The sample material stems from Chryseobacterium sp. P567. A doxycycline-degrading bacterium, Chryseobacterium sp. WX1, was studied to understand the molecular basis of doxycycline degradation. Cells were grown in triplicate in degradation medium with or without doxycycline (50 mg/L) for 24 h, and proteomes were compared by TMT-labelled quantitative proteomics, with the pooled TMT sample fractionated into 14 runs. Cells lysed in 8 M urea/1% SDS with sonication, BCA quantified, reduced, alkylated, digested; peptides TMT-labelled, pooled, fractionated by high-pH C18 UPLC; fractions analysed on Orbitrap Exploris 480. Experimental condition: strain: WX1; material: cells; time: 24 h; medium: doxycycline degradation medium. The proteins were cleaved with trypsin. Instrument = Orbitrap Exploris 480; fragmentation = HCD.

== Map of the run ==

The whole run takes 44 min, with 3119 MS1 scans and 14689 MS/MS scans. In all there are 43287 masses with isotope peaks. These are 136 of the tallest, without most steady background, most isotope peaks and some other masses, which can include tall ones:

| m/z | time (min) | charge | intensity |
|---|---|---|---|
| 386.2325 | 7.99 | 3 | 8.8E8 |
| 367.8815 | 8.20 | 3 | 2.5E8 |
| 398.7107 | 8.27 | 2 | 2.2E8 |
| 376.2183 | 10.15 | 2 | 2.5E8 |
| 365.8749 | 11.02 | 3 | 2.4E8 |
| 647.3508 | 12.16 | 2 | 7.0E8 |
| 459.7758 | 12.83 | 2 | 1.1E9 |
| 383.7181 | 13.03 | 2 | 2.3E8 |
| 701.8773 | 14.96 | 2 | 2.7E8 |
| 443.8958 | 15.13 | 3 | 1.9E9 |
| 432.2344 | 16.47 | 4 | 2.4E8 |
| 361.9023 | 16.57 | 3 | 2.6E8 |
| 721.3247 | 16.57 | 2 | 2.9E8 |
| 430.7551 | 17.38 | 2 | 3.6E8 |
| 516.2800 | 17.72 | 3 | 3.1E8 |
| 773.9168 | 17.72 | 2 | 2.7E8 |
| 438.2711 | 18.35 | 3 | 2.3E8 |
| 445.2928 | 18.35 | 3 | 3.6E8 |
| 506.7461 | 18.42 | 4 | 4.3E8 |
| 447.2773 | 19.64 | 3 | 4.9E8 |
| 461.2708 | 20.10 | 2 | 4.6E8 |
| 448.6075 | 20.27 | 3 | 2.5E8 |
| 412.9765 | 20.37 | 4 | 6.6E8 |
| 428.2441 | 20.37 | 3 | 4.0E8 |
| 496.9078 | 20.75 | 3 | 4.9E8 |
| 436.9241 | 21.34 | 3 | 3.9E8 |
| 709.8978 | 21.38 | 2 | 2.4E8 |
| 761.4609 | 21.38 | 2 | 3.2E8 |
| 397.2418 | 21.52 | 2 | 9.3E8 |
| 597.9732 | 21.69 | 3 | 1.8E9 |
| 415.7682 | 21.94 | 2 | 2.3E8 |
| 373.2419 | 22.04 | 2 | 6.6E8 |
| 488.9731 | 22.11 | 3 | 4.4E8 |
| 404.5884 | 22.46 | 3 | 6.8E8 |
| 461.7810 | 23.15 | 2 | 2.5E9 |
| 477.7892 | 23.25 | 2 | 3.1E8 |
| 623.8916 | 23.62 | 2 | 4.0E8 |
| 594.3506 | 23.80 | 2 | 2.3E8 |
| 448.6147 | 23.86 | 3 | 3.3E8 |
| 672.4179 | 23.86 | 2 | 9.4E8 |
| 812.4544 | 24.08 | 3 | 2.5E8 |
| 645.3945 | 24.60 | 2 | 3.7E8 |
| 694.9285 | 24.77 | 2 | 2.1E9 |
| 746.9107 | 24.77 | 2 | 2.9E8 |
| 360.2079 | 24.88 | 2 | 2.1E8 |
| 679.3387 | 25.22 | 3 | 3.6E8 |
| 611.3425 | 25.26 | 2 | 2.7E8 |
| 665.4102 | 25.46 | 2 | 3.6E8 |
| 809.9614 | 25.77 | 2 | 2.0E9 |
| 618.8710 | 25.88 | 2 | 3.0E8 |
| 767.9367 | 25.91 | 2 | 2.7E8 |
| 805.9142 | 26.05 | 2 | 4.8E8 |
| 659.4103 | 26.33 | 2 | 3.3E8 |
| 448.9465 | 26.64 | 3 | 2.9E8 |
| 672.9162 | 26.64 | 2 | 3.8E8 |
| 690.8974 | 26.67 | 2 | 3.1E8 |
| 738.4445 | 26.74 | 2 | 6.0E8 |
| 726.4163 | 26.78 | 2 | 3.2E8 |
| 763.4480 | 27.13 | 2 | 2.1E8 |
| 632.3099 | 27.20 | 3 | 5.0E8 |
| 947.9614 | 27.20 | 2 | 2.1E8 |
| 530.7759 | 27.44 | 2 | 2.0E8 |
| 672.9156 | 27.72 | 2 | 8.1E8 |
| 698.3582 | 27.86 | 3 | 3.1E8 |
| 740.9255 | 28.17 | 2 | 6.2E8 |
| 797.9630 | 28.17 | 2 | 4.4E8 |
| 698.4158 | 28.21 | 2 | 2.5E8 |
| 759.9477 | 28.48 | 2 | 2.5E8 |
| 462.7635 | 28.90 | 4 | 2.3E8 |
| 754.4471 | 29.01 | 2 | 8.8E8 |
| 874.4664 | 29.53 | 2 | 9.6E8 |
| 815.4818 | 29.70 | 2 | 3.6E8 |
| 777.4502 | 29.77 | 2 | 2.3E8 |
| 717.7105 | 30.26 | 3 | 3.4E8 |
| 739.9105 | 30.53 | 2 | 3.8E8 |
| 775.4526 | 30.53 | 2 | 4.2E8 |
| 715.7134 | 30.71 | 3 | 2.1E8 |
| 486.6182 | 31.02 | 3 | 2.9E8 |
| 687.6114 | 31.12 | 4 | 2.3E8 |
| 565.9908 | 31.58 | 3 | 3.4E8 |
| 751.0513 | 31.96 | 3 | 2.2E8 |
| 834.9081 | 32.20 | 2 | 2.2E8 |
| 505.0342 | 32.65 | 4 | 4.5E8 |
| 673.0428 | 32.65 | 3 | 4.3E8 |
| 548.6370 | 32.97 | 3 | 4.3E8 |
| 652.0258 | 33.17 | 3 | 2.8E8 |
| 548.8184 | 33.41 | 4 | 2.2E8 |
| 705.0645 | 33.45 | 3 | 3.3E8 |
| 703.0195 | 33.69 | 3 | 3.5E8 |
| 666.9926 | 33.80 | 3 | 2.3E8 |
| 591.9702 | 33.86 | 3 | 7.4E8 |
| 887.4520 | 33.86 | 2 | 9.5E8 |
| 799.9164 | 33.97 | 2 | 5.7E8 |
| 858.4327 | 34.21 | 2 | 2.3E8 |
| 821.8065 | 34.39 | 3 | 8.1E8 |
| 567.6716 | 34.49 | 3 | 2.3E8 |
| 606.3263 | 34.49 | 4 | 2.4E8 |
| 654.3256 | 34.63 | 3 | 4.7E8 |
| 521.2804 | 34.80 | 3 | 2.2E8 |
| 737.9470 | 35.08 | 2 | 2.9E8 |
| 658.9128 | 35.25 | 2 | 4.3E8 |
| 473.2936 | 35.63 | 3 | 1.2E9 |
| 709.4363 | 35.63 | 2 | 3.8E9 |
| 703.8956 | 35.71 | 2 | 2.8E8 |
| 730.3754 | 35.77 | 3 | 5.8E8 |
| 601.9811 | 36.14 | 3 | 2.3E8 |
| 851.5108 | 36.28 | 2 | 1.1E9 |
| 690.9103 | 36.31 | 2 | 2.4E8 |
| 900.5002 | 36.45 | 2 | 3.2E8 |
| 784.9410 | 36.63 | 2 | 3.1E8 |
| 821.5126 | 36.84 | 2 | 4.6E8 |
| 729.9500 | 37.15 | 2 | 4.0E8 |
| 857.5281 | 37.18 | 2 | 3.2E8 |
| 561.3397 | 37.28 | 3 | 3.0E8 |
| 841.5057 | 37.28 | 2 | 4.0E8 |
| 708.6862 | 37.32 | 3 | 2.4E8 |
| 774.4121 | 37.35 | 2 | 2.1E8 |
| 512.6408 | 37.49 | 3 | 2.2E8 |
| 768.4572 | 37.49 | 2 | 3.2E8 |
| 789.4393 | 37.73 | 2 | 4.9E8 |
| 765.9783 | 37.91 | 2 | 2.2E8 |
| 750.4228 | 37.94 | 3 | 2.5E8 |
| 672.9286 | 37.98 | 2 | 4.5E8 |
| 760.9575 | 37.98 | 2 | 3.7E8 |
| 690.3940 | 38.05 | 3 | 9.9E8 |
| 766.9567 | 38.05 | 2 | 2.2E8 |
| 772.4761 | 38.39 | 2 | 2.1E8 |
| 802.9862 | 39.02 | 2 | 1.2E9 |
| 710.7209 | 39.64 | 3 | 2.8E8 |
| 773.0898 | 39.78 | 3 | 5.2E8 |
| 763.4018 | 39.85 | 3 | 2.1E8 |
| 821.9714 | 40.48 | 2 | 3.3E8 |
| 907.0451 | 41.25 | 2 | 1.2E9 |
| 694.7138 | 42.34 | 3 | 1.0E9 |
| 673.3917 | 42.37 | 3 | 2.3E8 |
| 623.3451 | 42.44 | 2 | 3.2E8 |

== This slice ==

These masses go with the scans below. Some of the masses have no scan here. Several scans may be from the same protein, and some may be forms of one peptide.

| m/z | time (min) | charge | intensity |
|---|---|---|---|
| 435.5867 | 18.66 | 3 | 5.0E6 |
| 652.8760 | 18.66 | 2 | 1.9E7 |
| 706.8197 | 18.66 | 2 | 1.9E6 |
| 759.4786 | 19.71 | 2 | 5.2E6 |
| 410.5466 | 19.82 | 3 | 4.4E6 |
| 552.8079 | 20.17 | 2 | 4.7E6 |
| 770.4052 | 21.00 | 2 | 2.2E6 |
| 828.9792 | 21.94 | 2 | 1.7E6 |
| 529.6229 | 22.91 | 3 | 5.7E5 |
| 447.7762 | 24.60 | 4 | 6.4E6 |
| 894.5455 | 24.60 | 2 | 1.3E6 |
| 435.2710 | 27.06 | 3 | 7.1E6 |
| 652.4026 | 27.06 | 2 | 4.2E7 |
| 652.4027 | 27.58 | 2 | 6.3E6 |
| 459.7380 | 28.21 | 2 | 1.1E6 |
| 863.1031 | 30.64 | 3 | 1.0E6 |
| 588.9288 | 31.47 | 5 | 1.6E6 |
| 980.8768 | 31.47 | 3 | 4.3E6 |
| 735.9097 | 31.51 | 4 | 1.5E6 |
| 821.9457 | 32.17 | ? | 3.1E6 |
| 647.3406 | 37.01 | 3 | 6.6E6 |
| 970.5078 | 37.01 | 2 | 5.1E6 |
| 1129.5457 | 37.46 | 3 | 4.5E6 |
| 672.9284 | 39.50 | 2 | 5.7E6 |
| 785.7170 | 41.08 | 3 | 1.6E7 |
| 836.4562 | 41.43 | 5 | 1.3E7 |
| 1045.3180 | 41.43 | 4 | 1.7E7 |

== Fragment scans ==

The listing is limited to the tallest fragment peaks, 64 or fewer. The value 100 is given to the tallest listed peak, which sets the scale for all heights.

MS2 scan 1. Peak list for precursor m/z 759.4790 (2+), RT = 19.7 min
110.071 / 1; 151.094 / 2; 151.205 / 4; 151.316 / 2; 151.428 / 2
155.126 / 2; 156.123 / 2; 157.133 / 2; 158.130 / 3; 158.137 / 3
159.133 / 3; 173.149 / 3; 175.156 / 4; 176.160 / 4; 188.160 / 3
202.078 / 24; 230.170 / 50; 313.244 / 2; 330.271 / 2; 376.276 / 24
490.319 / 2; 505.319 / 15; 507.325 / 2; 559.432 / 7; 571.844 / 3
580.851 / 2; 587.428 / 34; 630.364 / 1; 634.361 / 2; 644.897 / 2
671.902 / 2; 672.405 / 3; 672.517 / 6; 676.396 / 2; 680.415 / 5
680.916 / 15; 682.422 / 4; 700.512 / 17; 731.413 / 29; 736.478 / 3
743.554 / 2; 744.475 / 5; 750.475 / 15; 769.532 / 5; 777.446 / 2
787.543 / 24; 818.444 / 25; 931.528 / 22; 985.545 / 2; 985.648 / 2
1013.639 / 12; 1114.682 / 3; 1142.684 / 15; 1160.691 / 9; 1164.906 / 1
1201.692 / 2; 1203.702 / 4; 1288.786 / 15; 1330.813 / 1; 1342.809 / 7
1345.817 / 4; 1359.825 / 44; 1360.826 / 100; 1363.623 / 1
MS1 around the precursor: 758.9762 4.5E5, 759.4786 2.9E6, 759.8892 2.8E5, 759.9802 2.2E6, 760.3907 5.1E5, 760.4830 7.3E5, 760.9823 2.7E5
Assignments: 376.276 y1 | 505.319 y2 | 634.361 y3 | 731.413 y4 | 818.444 y5 | 931.528 y6 | 587.428 b1 | 700.512 b2 | 787.543 b3 | 1013.639 b5 | 507.325 b5++ | 1142.684 b6 | 571.844 b6++ | 769.532 b3-H2O | 559.432 a1 | 672.517 a2 | 985.648 a5 | 1114.682 a6 | 750.475 p-H2O++ | 230.170 whole tag
Putative peptide: (tmt)-K(tmt)LSPEEK(tmt)
Probability correct: 0.98
Runners-up: -
Source protein: Glutamine synthetase type III (EU348_18090, A0A411DRI2, Chryseobacterium indologenes)

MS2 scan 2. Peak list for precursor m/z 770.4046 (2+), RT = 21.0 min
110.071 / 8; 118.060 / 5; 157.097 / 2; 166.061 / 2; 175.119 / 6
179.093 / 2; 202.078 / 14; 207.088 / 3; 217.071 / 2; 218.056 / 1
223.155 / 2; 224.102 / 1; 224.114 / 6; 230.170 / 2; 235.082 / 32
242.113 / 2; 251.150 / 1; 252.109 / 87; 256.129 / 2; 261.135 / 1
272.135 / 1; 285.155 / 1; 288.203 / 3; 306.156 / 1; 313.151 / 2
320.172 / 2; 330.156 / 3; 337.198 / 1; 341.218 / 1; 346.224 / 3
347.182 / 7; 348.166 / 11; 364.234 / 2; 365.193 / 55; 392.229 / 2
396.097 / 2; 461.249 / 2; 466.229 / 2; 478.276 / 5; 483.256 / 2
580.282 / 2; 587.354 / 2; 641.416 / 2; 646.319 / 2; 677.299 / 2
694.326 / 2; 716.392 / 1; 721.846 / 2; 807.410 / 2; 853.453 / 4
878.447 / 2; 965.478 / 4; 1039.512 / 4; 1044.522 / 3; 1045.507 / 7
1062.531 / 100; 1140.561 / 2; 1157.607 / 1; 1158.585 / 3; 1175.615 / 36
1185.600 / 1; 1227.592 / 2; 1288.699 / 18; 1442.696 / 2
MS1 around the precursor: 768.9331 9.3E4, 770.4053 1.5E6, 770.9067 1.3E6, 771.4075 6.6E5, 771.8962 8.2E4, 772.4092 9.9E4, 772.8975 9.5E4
Assignments: 175.119 y1 | 580.282 y4 | 694.326 y5 | 807.410 y6 | 878.447 y7 | 965.478 y8 | 1062.531 y9 | 1175.615 y10 | 1288.699 y11 | 252.109 b2 | 365.193 b3 | 478.276 b4 | 272.135 y2-NH3 | 677.299 y5-NH3 | 1044.522 y9-H2O | 1045.507 y9-NH3 | 1157.607 y10-H2O | 1158.585 y10-NH3 | 235.082 b2-NH3 | 347.182 b3-H2O | 348.166 b3-NH3 | 461.249 b4-NH3 | 224.114 a2 | 337.198 a3 | 223.155 internal HI-CO | 251.150 internal HI | 256.129 internal PSA | 364.234 internal HII | 483.256 internal PSALN | 646.319 internal PSALNY | 110.071 imm. H
Putative peptide: NHIIPSALNYQNR
Probability correct: 0.99
Runners-up: -
Source protein: Glutamine synthetase type III (EU348_18090, A0A411DRI2, Chryseobacterium indologenes)

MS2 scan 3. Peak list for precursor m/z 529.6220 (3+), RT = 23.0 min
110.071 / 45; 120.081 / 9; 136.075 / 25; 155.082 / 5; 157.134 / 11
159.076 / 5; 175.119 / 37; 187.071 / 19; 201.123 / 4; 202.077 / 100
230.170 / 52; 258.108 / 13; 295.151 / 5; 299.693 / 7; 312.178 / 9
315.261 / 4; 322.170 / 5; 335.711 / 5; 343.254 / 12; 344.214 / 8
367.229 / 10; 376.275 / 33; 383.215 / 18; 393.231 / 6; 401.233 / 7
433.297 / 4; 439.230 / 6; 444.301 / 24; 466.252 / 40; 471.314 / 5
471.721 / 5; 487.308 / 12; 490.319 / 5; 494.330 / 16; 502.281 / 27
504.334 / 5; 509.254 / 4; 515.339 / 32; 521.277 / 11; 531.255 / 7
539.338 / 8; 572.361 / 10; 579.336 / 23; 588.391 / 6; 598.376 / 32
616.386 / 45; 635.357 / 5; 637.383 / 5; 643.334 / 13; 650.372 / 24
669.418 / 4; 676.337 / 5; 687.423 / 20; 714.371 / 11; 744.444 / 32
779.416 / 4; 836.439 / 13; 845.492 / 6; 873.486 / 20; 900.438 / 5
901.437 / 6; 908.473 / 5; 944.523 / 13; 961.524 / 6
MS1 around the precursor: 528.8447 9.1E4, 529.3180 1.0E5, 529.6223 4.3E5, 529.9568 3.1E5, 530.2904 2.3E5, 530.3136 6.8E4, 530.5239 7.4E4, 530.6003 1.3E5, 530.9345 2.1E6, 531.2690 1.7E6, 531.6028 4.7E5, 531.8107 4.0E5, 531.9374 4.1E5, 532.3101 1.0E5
Assignments: 175.119 y1 | 312.178 y2 | 383.215 y3 | 643.334 y5 | 322.170 y5++ | 714.371 y6 | 900.438 y8 | 343.254 b1 | 444.301 b2 | 515.339 b3 | 616.386 b4 | 687.423 b5 | 744.444 b6 | 873.486 b7 | 944.523 b8 | 295.151 y2-NH3 | 466.252 y4-CH4SO | 579.336 y5-CH4SO | 650.372 y6-CH4SO | 779.416 y7-CH4SO | 836.439 y8-CH4SO | 598.376 b4-H2O | 669.418 b5-H2O | 315.261 a1 | 588.391 a4 | 845.492 a7 | 258.108 internal AGE | 110.071 imm. H | 230.170 whole tag
Putative peptide: (tmt)-LTATAGEAIM(ox)AHR
Probability correct: 0.99
Runners-up: -
Source protein: Large ribosomal subunit assembly factor BipA (typA, A0A411DHI4, Chryseobacterium indologenes)

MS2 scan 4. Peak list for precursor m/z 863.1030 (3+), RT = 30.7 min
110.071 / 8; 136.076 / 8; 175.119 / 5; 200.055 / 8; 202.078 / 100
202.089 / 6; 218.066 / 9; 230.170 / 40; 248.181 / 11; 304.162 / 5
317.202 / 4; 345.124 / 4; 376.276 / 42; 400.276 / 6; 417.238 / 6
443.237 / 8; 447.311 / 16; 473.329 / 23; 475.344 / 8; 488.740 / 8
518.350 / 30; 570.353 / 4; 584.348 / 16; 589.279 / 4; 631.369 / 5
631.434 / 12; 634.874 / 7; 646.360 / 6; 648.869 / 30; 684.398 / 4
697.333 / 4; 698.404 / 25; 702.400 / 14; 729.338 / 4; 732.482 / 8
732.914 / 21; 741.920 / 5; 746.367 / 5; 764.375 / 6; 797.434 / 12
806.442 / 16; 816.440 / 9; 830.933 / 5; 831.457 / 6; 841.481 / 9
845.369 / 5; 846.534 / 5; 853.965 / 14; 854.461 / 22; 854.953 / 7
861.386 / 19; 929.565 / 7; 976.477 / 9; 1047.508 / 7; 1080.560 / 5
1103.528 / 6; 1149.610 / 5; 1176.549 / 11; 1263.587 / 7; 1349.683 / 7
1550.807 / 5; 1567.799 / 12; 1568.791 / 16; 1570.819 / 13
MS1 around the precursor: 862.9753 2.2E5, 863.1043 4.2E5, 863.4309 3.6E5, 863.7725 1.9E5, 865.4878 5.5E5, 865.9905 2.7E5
Assignments: 376.276 y1 | 447.311 y2 | 518.350 y3 | 631.434 y4 | 732.482 y5 | 846.534 y6 | 400.276 b2 | 631.369 b5 | 702.400 b6 | 816.440 b7 | 976.477 b8 | 1047.508 b9 | 1176.549 b10 | 1263.587 b11 | 929.565 y7-CH4SO | 230.170 whole tag
Putative peptide: (tmt)-AVGSSANC(cam)AESMTVM(ox)NTIAAK(tmt)
Probability correct: 0.60
Runners-up: (tmt)-AVGSSANC(cam)AESM(ox)TVMNTIAAK(tmt) - 0.35
Same sequence; the site is what is uncertain.
Source protein: Glutamine synthetase type III (EU348_18090, A0A411DRI2, Chryseobacterium indologenes)

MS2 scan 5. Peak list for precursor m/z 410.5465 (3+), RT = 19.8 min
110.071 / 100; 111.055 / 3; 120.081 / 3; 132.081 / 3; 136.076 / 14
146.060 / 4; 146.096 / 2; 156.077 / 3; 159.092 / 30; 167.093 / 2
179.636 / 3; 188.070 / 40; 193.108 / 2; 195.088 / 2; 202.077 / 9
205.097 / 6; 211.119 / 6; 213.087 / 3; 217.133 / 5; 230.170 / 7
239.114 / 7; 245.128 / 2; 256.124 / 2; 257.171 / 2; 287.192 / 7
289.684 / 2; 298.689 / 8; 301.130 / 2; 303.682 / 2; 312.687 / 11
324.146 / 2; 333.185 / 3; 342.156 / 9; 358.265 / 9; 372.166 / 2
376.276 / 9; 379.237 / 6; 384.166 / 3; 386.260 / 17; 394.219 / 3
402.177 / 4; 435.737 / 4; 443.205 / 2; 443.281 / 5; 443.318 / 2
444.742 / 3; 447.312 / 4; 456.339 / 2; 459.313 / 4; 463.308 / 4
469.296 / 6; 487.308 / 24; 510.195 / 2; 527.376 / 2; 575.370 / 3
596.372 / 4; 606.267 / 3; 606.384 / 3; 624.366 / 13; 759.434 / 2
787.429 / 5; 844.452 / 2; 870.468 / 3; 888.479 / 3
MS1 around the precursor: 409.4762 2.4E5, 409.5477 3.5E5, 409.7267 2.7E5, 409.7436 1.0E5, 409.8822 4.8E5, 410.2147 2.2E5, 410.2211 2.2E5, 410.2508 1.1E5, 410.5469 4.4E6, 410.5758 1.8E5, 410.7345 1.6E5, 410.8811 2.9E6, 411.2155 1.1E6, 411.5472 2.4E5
Assignments: 205.097 y1 | 342.156 y2 | 443.205 y3 | 606.267 y4 | 372.166 y5++ | 287.192 b1 | 386.260 b2 | 487.308 b3 | 624.366 b4 | 312.687 b4++ | 787.429 b5 | 394.219 b5++ | 888.479 b6 | 444.742 b6++ | 324.146 y2-H2O | 469.296 b3-H2O | 303.682 b4-H2O++ | 870.468 b6-H2O | 435.737 b6-H2O++ | 358.265 a2 | 459.313 a3 | 596.372 a4 | 759.434 a5 | 211.119 internal TH-CO | 239.114 internal TH | 301.130 internal HY | 384.166 internal THY-H2O | 402.177 internal THY | 110.071 imm. H | 136.076 imm. Y | 159.092 imm. W | 230.170 whole tag
Putative peptide: (tmt)-GVTHYTHW
Probability correct: 0.99
Runners-up: -
Source protein: Glutamine synthetase type III (EU348_18090, A0A411DRI2, Chryseobacterium indologenes)

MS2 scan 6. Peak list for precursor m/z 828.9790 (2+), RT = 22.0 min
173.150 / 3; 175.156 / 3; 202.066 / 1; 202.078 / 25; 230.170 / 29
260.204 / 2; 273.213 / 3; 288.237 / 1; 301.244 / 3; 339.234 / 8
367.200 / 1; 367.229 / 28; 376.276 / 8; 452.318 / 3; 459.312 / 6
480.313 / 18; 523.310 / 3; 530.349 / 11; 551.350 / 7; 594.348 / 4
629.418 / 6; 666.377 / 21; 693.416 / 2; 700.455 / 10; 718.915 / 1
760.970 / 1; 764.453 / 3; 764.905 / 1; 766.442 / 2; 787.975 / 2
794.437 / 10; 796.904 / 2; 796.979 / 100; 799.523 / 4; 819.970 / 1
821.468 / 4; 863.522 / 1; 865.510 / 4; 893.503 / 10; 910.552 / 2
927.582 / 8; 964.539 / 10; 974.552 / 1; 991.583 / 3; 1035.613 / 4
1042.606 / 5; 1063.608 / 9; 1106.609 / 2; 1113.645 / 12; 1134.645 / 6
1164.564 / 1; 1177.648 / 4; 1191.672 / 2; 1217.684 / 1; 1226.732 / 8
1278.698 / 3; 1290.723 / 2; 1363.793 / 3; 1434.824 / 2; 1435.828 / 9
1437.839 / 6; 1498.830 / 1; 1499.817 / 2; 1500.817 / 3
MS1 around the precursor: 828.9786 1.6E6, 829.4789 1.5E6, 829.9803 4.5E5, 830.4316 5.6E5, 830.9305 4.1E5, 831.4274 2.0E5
Assignments: 376.276 y1 | 523.310 y2 | 594.348 y3 | 693.416 y4 | 764.453 y5 | 863.522 y6 | 991.583 y7 | 1106.609 y8 | 1177.648 y9 | 1290.723 y10 | 367.229 b1 | 480.313 b2 | 551.350 b3 | 666.377 b4 | 794.437 b5 | 893.503 b6 | 964.539 b7 | 1063.608 b8 | 1134.645 b9 | 459.312 y2-CH4SO | 530.349 y3-CH4SO | 629.418 y4-CH4SO | 700.455 y5-CH4SO | 799.523 y6-CH4SO | 927.582 y7-CH4SO | 974.552 y7-NH3 | 1042.606 y8-CH4SO | 1113.645 y9-CH4SO | 1226.732 y10-CH4SO | 1217.684 b10-CH4SO | 339.234 a1 | 452.318 a2 | 766.442 a5 | 865.510 a6 | 1035.613 a8 | 796.979 p-CH4SO++ | 819.970 p-H2O++ | 230.170 whole tag
Putative peptide: (tmt)-HIADQVAVAM(ox)K(tmt)
Probability correct: 0.99
Runners-up: -
Source protein: Glutamine synthetase type III (EU348_18090, A0A411DRI2, Chryseobacterium indologenes)

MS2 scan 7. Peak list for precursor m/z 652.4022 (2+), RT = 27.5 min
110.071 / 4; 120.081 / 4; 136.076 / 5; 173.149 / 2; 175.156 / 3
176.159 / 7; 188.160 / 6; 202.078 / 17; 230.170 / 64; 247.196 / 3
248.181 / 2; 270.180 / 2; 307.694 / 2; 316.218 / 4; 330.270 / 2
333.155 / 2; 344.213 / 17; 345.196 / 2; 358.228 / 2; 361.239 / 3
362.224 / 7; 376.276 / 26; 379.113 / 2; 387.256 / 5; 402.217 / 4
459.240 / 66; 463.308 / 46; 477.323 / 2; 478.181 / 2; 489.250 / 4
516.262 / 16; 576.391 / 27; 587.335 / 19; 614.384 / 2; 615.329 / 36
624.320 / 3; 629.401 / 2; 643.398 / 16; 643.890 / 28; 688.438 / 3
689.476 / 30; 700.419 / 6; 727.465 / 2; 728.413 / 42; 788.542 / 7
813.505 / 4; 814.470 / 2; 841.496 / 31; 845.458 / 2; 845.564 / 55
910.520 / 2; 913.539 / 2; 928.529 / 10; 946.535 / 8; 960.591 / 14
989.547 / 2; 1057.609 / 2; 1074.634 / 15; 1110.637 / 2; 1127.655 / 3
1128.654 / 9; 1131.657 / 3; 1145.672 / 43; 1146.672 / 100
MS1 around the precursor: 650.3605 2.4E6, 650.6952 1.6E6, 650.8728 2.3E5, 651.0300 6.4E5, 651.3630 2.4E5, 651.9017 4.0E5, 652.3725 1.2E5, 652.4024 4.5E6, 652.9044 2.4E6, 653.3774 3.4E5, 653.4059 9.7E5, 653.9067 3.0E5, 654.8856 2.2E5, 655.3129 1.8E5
Assignments: 376.276 y1 | 463.308 y2 | 576.391 y3 | 689.476 y4 | 788.542 y5 | 845.564 y6 | 960.591 y7 | 344.213 b1 | 459.240 b2 | 516.262 b3 | 615.329 b4 | 728.413 b5 | 841.496 b6 | 928.529 b7 | 910.520 b7-H2O | 316.218 a1 | 587.335 a4 | 700.419 a5 | 813.505 a6 | 643.398 p-H2O++ | 643.890 p-NH3++ | 270.180 internal GVL | 230.170 whole tag
Putative peptide: (tmt)-NN(deam)GVLISK(tmt)
Probability correct: 0.99
Runners-up: -
Source protein: Large ribosomal subunit assembly factor BipA (typA, A0A411DHI4, Chryseobacterium indologenes)

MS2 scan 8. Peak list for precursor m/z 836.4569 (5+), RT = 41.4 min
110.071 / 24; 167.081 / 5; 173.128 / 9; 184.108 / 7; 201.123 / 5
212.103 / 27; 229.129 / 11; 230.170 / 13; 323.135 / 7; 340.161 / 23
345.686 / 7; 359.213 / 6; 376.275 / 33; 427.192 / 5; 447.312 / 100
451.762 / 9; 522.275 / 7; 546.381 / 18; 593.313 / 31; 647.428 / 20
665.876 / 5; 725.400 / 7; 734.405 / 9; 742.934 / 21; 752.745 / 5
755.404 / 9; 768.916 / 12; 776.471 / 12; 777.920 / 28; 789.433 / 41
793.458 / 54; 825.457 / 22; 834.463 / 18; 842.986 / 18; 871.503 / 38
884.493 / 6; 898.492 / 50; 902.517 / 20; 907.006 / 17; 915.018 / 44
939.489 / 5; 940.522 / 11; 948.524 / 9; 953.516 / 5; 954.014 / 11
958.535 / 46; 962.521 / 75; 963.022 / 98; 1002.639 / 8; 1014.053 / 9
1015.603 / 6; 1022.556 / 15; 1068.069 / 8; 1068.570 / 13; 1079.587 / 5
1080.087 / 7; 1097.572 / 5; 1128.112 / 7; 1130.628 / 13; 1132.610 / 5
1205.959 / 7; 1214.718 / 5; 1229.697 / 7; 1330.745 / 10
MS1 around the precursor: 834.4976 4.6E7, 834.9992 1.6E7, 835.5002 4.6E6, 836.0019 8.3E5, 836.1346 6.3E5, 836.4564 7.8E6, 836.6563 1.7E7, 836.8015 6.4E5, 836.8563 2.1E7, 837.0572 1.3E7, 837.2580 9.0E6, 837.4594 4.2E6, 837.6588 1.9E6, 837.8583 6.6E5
Assignments: 376.275 y1 | 447.312 y2 | 546.381 y3 | 647.428 y4 | 776.471 y5 | 1002.639 y7 | 1214.718 y9 | 742.934 y12++ | 793.458 y13++ | 842.986 y14++ | 871.503 y15++ | 915.018 y16++ | 958.535 y17++ | 1022.556 y18++ | 1079.587 y19++ | 1128.112 y20++ | 359.213 b1 | 522.275 b2 | 593.313 b3 | 789.433 b5 | 902.517 b6 | 1015.603 b7 | 1130.628 b8 | 1229.697 b9 | 1330.745 b10 | 734.405 b11++ | 777.920 b12++ | 834.463 b13++ | 898.492 b14++ | 962.521 b15++ | 1068.069 b17++ | 1014.053 y18-NH3++ | 725.400 b11-H2O++ | 768.916 b12-H2O++ | 825.457 b13-H2O++ | 953.516 b15-H2O++ | 954.014 b15-NH3++ | 173.128 internal VT-CO | 184.108 internal PN-CO | 201.123 internal VT | 212.103 internal PN | 340.161 internal QPN | 427.192 internal PNQS | 110.071 imm. H | 230.170 whole tag | 963.022 b15++ M+1 | 1068.570 b17++ M+1 | 1080.087 y19++ M+1
Putative peptide: (tmt)-EYAPVILDVTHSLQQPNQSSGVTGGRPDLIETVAK(tmt)
Probability correct: 0.99
Runners-up: -
Source protein: 3-deoxy-8-phosphooctulonate synthase (AOB46_11490, A0A0N0ZXP3, Chryseobacterium indologenes)

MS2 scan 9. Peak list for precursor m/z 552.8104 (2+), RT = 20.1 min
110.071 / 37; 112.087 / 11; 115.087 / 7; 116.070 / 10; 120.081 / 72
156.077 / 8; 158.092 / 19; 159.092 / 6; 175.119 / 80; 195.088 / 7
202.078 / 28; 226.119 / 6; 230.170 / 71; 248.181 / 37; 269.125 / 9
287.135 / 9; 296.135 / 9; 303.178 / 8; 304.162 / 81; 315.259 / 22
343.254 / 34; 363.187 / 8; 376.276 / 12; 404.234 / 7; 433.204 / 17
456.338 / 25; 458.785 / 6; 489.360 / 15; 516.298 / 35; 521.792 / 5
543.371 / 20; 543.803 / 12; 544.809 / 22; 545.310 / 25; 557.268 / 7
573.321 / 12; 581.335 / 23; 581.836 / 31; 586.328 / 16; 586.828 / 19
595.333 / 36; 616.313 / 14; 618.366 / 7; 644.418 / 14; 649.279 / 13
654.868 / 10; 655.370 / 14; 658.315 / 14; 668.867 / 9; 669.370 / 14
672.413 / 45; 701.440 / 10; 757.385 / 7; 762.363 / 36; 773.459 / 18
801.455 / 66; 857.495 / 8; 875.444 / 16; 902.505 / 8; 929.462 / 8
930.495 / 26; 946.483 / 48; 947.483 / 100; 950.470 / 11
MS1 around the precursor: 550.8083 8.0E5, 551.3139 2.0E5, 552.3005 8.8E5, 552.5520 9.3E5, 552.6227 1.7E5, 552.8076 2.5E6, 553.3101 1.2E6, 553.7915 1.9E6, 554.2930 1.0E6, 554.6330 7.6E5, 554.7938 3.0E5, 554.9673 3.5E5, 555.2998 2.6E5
Assignments: 175.119 y1 | 304.162 y2 | 433.204 y3 | 649.279 y5 | 762.363 y6 | 343.254 b1 | 456.338 b2 | 543.371 b3 | 672.413 b4 | 801.455 b5 | 930.495 b6 | 158.092 y1-NH3 | 287.135 y2-NH3 | 315.259 a1 | 644.418 a4 | 773.459 a5 | 902.505 a6 | 543.803 p-H2O++ | 112.087 imm. R-NH3 | 230.170 whole tag
Putative peptide: (tmt)-ILSEEER
Probability correct: 0.60
Runners-up: (tmt)-LLSEEER - 0.40
The I/L forms fit the peaks equally well.
Source protein: Large ribosomal subunit assembly factor BipA (typA, A0A411DHI4, Chryseobacterium indologenes)

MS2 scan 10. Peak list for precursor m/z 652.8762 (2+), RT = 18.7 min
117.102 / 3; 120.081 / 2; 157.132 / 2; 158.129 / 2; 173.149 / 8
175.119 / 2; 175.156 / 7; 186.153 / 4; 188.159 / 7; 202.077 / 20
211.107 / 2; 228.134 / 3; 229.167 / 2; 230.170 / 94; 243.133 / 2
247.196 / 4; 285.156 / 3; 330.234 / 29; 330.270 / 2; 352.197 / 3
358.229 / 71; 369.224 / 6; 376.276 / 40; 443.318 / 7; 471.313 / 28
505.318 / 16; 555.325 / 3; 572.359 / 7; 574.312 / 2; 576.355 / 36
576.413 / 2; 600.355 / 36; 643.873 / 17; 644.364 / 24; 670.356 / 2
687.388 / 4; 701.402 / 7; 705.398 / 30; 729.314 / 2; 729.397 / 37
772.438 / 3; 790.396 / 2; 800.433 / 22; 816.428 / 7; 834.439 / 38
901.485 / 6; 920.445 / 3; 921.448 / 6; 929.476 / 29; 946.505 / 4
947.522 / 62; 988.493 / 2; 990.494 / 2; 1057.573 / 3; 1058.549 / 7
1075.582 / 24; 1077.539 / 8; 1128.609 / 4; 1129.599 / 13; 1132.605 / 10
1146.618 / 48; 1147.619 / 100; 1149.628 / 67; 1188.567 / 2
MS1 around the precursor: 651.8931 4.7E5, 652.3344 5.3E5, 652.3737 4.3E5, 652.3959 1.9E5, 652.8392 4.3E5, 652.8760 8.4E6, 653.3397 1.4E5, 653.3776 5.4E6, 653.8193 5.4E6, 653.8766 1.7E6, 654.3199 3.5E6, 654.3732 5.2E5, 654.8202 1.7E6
Assignments: 376.276 y1 | 505.318 y2 | 576.355 y3 | 705.398 y4 | 834.439 y5 | 947.522 y6 | 358.229 b1 | 471.313 b2 | 600.355 b3 | 729.397 b4 | 800.433 b5 | 929.476 b6 | 687.388 y4-H2O | 816.428 y5-H2O | 330.234 a1 | 443.318 a2 | 572.359 a3 | 701.402 a4 | 772.438 a5 | 901.485 a6 | 643.873 p-H2O++ | 644.364 p-NH3++ | 243.133 internal LE | 230.170 whole tag
Putative peptide: (tmt)-QLEEAEK(tmt)
Probability correct: 0.99
Runners-up: -
Source protein: Lysine transporter LysE (EU348_19175, A0A411DS26, Chryseobacterium indologenes)

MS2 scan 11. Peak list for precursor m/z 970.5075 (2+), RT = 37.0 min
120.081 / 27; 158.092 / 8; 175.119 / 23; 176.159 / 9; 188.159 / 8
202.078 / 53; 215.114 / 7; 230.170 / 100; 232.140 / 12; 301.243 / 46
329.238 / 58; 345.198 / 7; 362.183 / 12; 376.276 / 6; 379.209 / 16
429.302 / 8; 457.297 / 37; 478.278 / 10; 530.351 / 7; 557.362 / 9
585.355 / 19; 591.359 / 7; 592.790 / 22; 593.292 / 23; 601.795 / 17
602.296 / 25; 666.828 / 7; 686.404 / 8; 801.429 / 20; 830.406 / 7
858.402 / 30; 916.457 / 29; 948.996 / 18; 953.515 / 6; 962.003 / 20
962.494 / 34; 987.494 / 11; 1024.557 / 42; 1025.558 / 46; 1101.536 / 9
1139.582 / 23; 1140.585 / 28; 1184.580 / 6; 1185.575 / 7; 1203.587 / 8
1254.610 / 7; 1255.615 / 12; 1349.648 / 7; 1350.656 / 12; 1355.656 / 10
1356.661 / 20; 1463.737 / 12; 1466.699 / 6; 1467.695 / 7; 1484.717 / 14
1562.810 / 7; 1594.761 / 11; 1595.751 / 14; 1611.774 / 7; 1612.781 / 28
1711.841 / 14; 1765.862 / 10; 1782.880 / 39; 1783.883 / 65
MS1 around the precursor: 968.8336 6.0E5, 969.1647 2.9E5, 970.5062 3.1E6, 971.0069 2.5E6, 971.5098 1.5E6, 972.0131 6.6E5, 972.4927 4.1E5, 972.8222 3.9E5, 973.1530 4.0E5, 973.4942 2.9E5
Assignments: 175.119 y1 | 232.140 y2 | 379.209 y3 | 478.278 y4 | 591.359 y5 | 953.515 y8 | 1024.557 y9 | 1139.582 y10 | 1254.610 y11 | 1355.656 y12 | 1611.774 y14 | 329.238 b1 | 457.297 b2 | 585.355 b3 | 686.404 b4 | 801.429 b5 | 916.457 b6 | 987.494 b7 | 1101.536 b8 | 1349.648 b10 | 158.092 y1-NH3 | 215.114 y2-NH3 | 362.183 y3-NH3 | 1466.699 y13-NH3 | 1594.761 y14-NH3 | 1184.580 b9-H2O | 301.243 a1 | 429.302 a2 | 557.362 a3 | 120.081 imm. F | 230.170 whole tag | 1025.558 y9 M+1 | 1140.585 y10 M+1 | 1185.575 b9-H2O M+1 | 1350.656 b10 M+1 | 1467.695 y13-NH3 M+1 | 1595.751 y14-NH3 M+1
Putative peptide: (tmt)-VQQTDDANTFLVFGR
Probability correct: 0.99
Runners-up: -
Source protein: Large ribosomal subunit assembly factor BipA (typA, A0A411DHI4, Chryseobacterium indologenes)

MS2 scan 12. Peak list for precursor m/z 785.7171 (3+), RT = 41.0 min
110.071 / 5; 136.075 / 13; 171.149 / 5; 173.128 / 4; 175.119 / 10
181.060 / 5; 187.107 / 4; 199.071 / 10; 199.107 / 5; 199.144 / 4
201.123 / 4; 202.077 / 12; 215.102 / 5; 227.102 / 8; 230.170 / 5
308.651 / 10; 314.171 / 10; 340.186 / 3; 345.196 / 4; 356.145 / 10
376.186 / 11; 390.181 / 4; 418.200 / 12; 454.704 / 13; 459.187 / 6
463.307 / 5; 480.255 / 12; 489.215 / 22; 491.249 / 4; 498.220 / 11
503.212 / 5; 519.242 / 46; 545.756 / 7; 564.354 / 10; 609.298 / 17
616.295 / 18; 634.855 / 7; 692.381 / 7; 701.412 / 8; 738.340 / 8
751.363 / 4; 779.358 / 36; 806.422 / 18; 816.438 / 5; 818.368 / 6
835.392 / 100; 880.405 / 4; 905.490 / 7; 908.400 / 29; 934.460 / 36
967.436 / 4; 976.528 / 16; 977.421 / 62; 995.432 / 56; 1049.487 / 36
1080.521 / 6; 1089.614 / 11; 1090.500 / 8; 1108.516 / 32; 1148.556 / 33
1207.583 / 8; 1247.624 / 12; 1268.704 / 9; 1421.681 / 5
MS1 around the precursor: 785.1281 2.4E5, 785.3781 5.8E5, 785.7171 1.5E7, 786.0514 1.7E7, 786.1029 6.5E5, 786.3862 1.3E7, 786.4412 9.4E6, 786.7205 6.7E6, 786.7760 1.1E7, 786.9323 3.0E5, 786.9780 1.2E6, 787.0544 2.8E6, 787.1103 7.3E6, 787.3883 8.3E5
Assignments: 175.119 y1 | 480.255 y4 | 609.298 y5 | 738.340 y6 | 835.392 y7 | 418.200 y7++ | 934.460 y8 | 1049.487 y9 | 1148.556 y10 | 1247.624 y11 | 519.242 b2 | 616.295 b3 | 779.358 b4 | 908.400 b5 | 995.432 b6 | 1108.516 b7 | 1207.583 b8 | 1421.681 b10 | 818.368 y7-NH3 | 977.421 b6-H2O | 1090.500 b7-H2O | 491.249 a2 | 751.363 a4 | 880.405 a5 | 967.436 a6 | 1080.521 a7 | 171.149 internal VV-CO | 173.128 internal SL-CO | 187.107 internal VD-CO | 199.107 internal EP-CO | 199.144 internal VV | 201.123 internal SL | 215.102 internal VD | 227.102 internal EP | 314.171 internal VVD | 356.145 internal PEE | 503.212 internal PEEF | 136.075 imm. Y | 230.170 whole tag
Putative peptide: (tmt)-C(cam)EPYESLVVDVPEEFASR
Probability correct: 0.99
Runners-up: -
Source protein: Large ribosomal subunit assembly factor BipA (typA, A0A411DHI4, Chryseobacterium indologenes)

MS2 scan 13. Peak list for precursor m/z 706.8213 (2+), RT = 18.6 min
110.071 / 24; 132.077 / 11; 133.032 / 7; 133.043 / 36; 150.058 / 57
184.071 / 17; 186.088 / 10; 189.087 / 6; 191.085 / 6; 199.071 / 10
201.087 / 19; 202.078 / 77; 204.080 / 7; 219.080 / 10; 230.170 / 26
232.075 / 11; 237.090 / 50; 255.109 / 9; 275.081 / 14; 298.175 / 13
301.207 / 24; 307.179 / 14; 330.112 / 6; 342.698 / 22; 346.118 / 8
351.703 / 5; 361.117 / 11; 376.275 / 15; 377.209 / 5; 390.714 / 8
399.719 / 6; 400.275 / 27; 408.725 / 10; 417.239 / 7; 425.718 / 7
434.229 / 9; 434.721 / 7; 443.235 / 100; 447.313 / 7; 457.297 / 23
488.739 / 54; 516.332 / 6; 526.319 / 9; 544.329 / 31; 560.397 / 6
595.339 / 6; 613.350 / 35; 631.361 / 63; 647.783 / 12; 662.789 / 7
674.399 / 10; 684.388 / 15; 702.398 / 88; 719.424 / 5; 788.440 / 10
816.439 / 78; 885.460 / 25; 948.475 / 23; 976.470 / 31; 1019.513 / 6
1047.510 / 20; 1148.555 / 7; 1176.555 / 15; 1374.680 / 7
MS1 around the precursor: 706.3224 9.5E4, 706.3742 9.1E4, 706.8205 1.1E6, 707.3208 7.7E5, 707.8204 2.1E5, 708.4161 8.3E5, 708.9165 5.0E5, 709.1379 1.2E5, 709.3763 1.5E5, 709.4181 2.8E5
Assignments: 150.058 y1 | 237.090 y2 | 301.207 b1 | 400.275 b2 | 457.297 b3 | 544.329 b4 | 631.361 b5 | 702.398 b6 | 816.439 b7 | 976.470 b8 | 1047.510 b9 | 1176.555 b10 | 219.080 y2-H2O | 526.319 b4-H2O | 613.350 b5-H2O | 684.388 b6-H2O | 516.332 a4 | 674.399 a6 | 788.440 a7 | 948.475 a8 | 1019.513 a9 | 1148.555 a10 | 186.088 internal AN | 201.087 internal AE | 204.080 internal C(cam)A-CO | 232.075 internal C(cam)A | 275.081 internal NC(cam) | 346.118 internal ANC(cam) | 361.117 internal C(cam)AE | 133.043 imm. C(cam) | 230.170 whole tag
Putative peptide: (tmt)-AVGSSANC(cam)AESM
Probability correct: 0.99
Runners-up: -
Source protein: Glutamine synthetase type III (EU348_18090, A0A411DRI2, Chryseobacterium indologenes)

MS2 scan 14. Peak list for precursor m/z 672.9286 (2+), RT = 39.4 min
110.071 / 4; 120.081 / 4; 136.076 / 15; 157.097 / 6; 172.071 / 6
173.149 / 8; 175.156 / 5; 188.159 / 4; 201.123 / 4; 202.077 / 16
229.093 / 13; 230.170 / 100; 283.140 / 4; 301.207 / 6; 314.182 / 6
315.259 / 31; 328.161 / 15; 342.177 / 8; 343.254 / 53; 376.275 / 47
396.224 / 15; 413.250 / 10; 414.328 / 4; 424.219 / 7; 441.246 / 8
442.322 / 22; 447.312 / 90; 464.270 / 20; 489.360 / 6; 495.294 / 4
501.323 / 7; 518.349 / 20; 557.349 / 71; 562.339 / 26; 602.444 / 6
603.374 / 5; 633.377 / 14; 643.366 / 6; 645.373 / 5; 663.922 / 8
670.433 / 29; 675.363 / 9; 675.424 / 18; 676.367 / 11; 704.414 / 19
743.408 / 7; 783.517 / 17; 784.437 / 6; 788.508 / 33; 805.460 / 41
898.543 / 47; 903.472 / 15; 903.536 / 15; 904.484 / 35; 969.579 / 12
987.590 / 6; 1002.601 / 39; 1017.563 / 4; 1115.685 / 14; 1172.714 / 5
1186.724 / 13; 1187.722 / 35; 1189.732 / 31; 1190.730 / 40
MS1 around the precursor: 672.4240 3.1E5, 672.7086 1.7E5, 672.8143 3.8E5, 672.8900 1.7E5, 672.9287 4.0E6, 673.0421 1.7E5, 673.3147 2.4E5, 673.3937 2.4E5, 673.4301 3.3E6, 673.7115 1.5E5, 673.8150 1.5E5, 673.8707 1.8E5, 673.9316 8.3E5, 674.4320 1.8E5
Assignments: 376.275 y1 | 489.360 y2 | 602.444 y3 | 1002.601 y7 | 343.254 b1 | 743.408 b5 | 969.579 b7 | 315.259 a1 | 663.922 p-H2O++ | 230.170 whole tag
Putative peptide: (tmt)-LGVEDLIK(tmt)
Probability correct: 0.35
Runners-up: (tmt)-LVGEDLIK(tmt) - 0.25; (tmt)-LDVIIEGK(tmt) - 0.10
Source protein: Glutamine synthetase type III (EU348_18090, A0A411DRI2, Chryseobacterium indologenes), if the peptide is right

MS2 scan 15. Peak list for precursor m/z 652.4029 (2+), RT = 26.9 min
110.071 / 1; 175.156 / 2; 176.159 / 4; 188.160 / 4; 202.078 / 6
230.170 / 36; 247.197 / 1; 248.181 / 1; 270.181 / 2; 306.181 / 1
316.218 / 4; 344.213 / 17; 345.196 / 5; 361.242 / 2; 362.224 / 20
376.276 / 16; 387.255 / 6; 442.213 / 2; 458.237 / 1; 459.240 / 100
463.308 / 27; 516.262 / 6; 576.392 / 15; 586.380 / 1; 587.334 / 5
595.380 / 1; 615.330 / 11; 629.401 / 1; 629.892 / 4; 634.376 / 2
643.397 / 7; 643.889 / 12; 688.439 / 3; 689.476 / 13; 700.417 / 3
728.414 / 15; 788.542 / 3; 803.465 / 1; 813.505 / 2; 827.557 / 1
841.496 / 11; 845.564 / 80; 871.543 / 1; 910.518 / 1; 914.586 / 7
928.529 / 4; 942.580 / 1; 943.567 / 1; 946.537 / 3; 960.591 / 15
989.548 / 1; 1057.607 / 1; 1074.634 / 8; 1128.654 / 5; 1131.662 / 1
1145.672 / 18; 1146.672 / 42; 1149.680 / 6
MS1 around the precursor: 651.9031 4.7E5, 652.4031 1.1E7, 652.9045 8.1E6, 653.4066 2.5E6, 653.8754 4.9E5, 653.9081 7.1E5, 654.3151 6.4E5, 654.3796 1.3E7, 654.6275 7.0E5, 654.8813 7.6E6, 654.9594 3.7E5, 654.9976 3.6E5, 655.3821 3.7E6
The same precursor as scan 7. Recurring here: scan 7's b7, y1, y2, y3, y4, y5, y6 and y7.
Assignments: 376.276 y1 | 463.308 y2 | 576.392 y3 | 689.476 y4 | 788.542 y5 | 845.564 y6 | 960.591 y7 | 344.213 b1 | 459.240 b2 | 516.262 b3 | 615.330 b4 | 728.414 b5 | 841.496 b6 | 928.529 b7 | 827.557 y6-H2O | 942.580 y7-H2O | 943.567 y7-NH3 | 442.213 b2-NH3 | 910.518 b7-H2O | 316.218 a1 | 587.334 a4 | 700.417 a5 | 813.505 a6 | 643.397 p-H2O++ | 643.889 p-NH3++ | 270.181 internal GVL | 230.170 whole tag
Putative peptide: (tmt)-NN(deam)GVLISK(tmt)
Probability correct: 0.99
Runners-up: -
Source protein: Large ribosomal subunit assembly factor BipA (typA, A0A411DHI4, Chryseobacterium indologenes)

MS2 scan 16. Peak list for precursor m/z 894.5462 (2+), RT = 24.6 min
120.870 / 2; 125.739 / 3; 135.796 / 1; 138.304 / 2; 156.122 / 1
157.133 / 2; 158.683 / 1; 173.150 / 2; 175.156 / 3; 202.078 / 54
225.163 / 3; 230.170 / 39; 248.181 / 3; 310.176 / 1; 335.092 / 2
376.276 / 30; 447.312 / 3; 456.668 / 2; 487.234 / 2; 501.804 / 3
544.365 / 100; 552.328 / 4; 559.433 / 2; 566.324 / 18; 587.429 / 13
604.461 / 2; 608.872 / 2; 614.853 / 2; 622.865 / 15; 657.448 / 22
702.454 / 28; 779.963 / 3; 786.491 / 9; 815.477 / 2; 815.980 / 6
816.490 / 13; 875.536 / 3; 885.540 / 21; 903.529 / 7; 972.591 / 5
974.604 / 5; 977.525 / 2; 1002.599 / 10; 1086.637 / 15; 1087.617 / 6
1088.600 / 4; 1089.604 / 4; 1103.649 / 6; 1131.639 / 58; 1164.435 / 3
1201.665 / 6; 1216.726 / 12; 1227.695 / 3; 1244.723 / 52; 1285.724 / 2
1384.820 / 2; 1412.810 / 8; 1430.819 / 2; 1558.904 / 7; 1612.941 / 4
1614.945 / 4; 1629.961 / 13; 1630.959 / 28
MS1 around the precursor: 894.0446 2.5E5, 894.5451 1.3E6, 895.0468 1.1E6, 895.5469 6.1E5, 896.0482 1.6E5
Assignments: 376.276 y1 | 447.312 y2 | 544.365 y3 | 657.448 y4 | 786.491 y5 | 972.591 y7 | 1086.637 y8 | 1201.665 y9 | 587.429 b1 | 702.454 b2 | 816.490 b3 | 903.529 b4 | 1002.599 b5 | 501.804 b5++ | 1131.639 b6 | 566.324 b6++ | 1244.723 b7 | 622.865 b7++ | 1412.810 b9 | 1227.695 b7-NH3 | 559.433 a1 | 875.536 a4 | 974.604 a5 | 1103.649 a6 | 1216.726 a7 | 1384.820 a9 | 885.540 p-H2O++ | 230.170 whole tag
Putative peptide: (tmt)-K(tmt)DNSVEIPAK(tmt)
Probability correct: 0.99
Runners-up: -
Source protein: Glutamine synthetase type III (EU348_18090, A0A411DRI2, Chryseobacterium indologenes)

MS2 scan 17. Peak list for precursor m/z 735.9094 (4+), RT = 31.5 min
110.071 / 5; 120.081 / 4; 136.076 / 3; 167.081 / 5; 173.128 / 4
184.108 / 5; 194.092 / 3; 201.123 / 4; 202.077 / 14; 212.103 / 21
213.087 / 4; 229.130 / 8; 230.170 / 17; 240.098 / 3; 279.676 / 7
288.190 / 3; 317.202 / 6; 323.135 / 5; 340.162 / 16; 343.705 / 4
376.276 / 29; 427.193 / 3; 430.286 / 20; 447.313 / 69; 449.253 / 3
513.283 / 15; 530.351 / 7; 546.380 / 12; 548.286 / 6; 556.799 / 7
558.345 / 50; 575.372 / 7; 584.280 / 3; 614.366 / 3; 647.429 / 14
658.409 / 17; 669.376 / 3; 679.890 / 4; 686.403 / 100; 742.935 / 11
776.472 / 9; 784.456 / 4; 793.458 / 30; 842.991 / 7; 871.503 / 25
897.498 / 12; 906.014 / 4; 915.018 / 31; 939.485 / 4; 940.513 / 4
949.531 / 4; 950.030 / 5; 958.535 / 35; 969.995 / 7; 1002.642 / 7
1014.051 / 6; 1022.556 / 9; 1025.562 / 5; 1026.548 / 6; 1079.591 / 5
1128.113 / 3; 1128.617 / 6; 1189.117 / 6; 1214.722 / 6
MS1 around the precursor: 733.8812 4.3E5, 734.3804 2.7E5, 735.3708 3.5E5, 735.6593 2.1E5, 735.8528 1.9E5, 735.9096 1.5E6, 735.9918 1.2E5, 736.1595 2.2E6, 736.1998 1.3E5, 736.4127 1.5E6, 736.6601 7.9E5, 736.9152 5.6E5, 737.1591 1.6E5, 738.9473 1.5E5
Relative to scan 8, the neutral mass is about 1237.64 Da lighter. Shared peaks include that scan's y13++, y14++, y15++, y16++, y17++, y18++, y19++ and y20++.
Assignments: 376.276 y1 | 447.313 y2 | 546.380 y3 | 647.429 y4 | 776.472 y5 | 1002.642 y7 | 1214.722 y9 | 742.935 y12++ | 793.458 y13++ | 842.991 y14++ | 871.503 y15++ | 915.018 y16++ | 958.535 y17++ | 1022.556 y18++ | 1079.591 y19++ | 1128.113 y20++ | 317.202 b1 | 430.286 b2 | 558.345 b3 | 686.403 b4 | 897.498 b6 | 1025.562 b7 | 969.995 b17++ | 784.456 y13-H2O++ | 906.014 y16-H2O++ | 949.531 y17-H2O++ | 950.030 y17-NH3++ | 1014.051 y18-NH3++ | 669.376 b4-NH3 | 1189.117 b21-H2O++ | 530.351 a3 | 658.409 a4 | 173.128 internal VT-CO | 184.108 internal PN-CO | 201.123 internal VT | 212.103 internal PN | 213.087 internal PD | 340.162 internal QPN | 427.193 internal PNQS | 230.170 whole tag | 1128.617 y20++ M+1
Putative peptide: (tmt)-SLQQPNQSSGVTGGRPDLIETVAK(tmt)
Probability correct: 0.99
Runners-up: -
Source protein: 3-deoxy-8-phosphooctulonate synthase (AOB46_11490, A0A0N0ZXP3, Chryseobacterium indologenes)

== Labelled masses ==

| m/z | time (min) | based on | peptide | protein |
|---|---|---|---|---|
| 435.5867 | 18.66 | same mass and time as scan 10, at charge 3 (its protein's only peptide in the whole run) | (tmt)-QLEEAEK(tmt) | Lysine transporter LysE (A0A411DS26) (rests on one peptide) |
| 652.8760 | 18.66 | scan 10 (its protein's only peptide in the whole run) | (tmt)-QLEEAEK(tmt) | Lysine transporter LysE (A0A411DS26) (rests on one peptide) |
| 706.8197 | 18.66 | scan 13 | (tmt)-AVGSSANC(cam)AESM | Glutamine synthetase type III (A0A411DRI2) |
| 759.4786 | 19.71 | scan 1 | (tmt)-K(tmt)LSPEEK(tmt) | Glutamine synthetase type III (A0A411DRI2) |
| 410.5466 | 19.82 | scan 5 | (tmt)-GVTHYTHW | Glutamine synthetase type III (A0A411DRI2) |
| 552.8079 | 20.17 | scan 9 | (tmt)-ILSEEER (I or L uncertain) | typA |
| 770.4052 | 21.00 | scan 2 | NHIIPSALNYQNR | Glutamine synthetase type III (A0A411DRI2) |
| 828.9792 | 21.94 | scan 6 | (tmt)-HIADQVAVAM(ox)K(tmt) | Glutamine synthetase type III (A0A411DRI2) |
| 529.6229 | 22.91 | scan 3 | (tmt)-LTATAGEAIM(ox)AHR | typA |
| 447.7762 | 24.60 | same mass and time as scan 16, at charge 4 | (tmt)-K(tmt)DNSVEIPAK(tmt) | Glutamine synthetase type III (A0A411DRI2) |
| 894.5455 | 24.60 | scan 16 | (tmt)-K(tmt)DNSVEIPAK(tmt) | Glutamine synthetase type III (A0A411DRI2) |
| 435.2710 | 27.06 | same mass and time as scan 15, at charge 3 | (tmt)-NN(deam)GVLISK(tmt) | typA |
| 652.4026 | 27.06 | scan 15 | (tmt)-NN(deam)GVLISK(tmt) | typA |
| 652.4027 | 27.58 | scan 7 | (tmt)-NN(deam)GVLISK(tmt) | typA |
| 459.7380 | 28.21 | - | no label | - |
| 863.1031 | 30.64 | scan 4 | (tmt)-AVGSSANC(cam)AESMTVM(ox)NTIAAK(tmt) (site uncertain) | Glutamine synthetase type III (A0A411DRI2) |
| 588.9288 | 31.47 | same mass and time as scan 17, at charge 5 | (tmt)-SLQQPNQSSGVTGGRPDLIETVAK(tmt) | 3-deoxy-8-phosphooctulonate synthase (A0A0N0ZXP3) |
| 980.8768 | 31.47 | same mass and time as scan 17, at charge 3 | (tmt)-SLQQPNQSSGVTGGRPDLIETVAK(tmt) | 3-deoxy-8-phosphooctulonate synthase (A0A0N0ZXP3) |
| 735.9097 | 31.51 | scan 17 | (tmt)-SLQQPNQSSGVTGGRPDLIETVAK(tmt) | 3-deoxy-8-phosphooctulonate synthase (A0A0N0ZXP3) |
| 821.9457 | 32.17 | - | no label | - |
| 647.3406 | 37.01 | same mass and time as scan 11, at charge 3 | (tmt)-VQQTDDANTFLVFGR | typA |
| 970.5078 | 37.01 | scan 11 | (tmt)-VQQTDDANTFLVFGR | typA |
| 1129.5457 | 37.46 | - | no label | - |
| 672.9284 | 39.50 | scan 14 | (tmt)-LGVEDLIK(tmt) (only a guess) | Glutamine synthetase type III (A0A411DRI2), if the peptide is right |
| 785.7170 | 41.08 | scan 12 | (tmt)-C(cam)EPYESLVVDVPEEFASR | typA |
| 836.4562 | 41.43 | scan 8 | (tmt)-EYAPVILDVTHSLQQPNQSSGVTGGRPDLIETVAK(tmt) | 3-deoxy-8-phosphooctulonate synthase (A0A0N0ZXP3) |
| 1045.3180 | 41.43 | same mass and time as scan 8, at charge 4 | (tmt)-EYAPVILDVTHSLQQPNQSSGVTGGRPDLIETVAK(tmt) | 3-deoxy-8-phosphooctulonate synthase (A0A0N0ZXP3) |

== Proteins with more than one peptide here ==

- Scans 1, 2, 4, 5, 6, 13 and 16: 7 peptides of Glutamine synthetase type III (EU348_18090, A0A411DRI2, Chryseobacterium indologenes). These scans cover residues 19-28, 68-78, 85-92, 433-439, 477-497 and 615-627 of its 731 residues. Scan 14 may belong here too.
- Scans 3, 7, 9, 11, 12 and 15: 5 peptides of Large ribosomal subunit assembly factor BipA (typA, A0A411DHI4, Chryseobacterium indologenes). These scans cover residues 344-358, 394-411, 452-464, 479-486 and 586-592 of its 601 residues.
- Scans 8 and 17: 2 peptides of 3-deoxy-8-phosphooctulonate synthase (AOB46_11490, A0A0N0ZXP3, Chryseobacterium indologenes). These scans cover residues 186-220 of its 269 residues.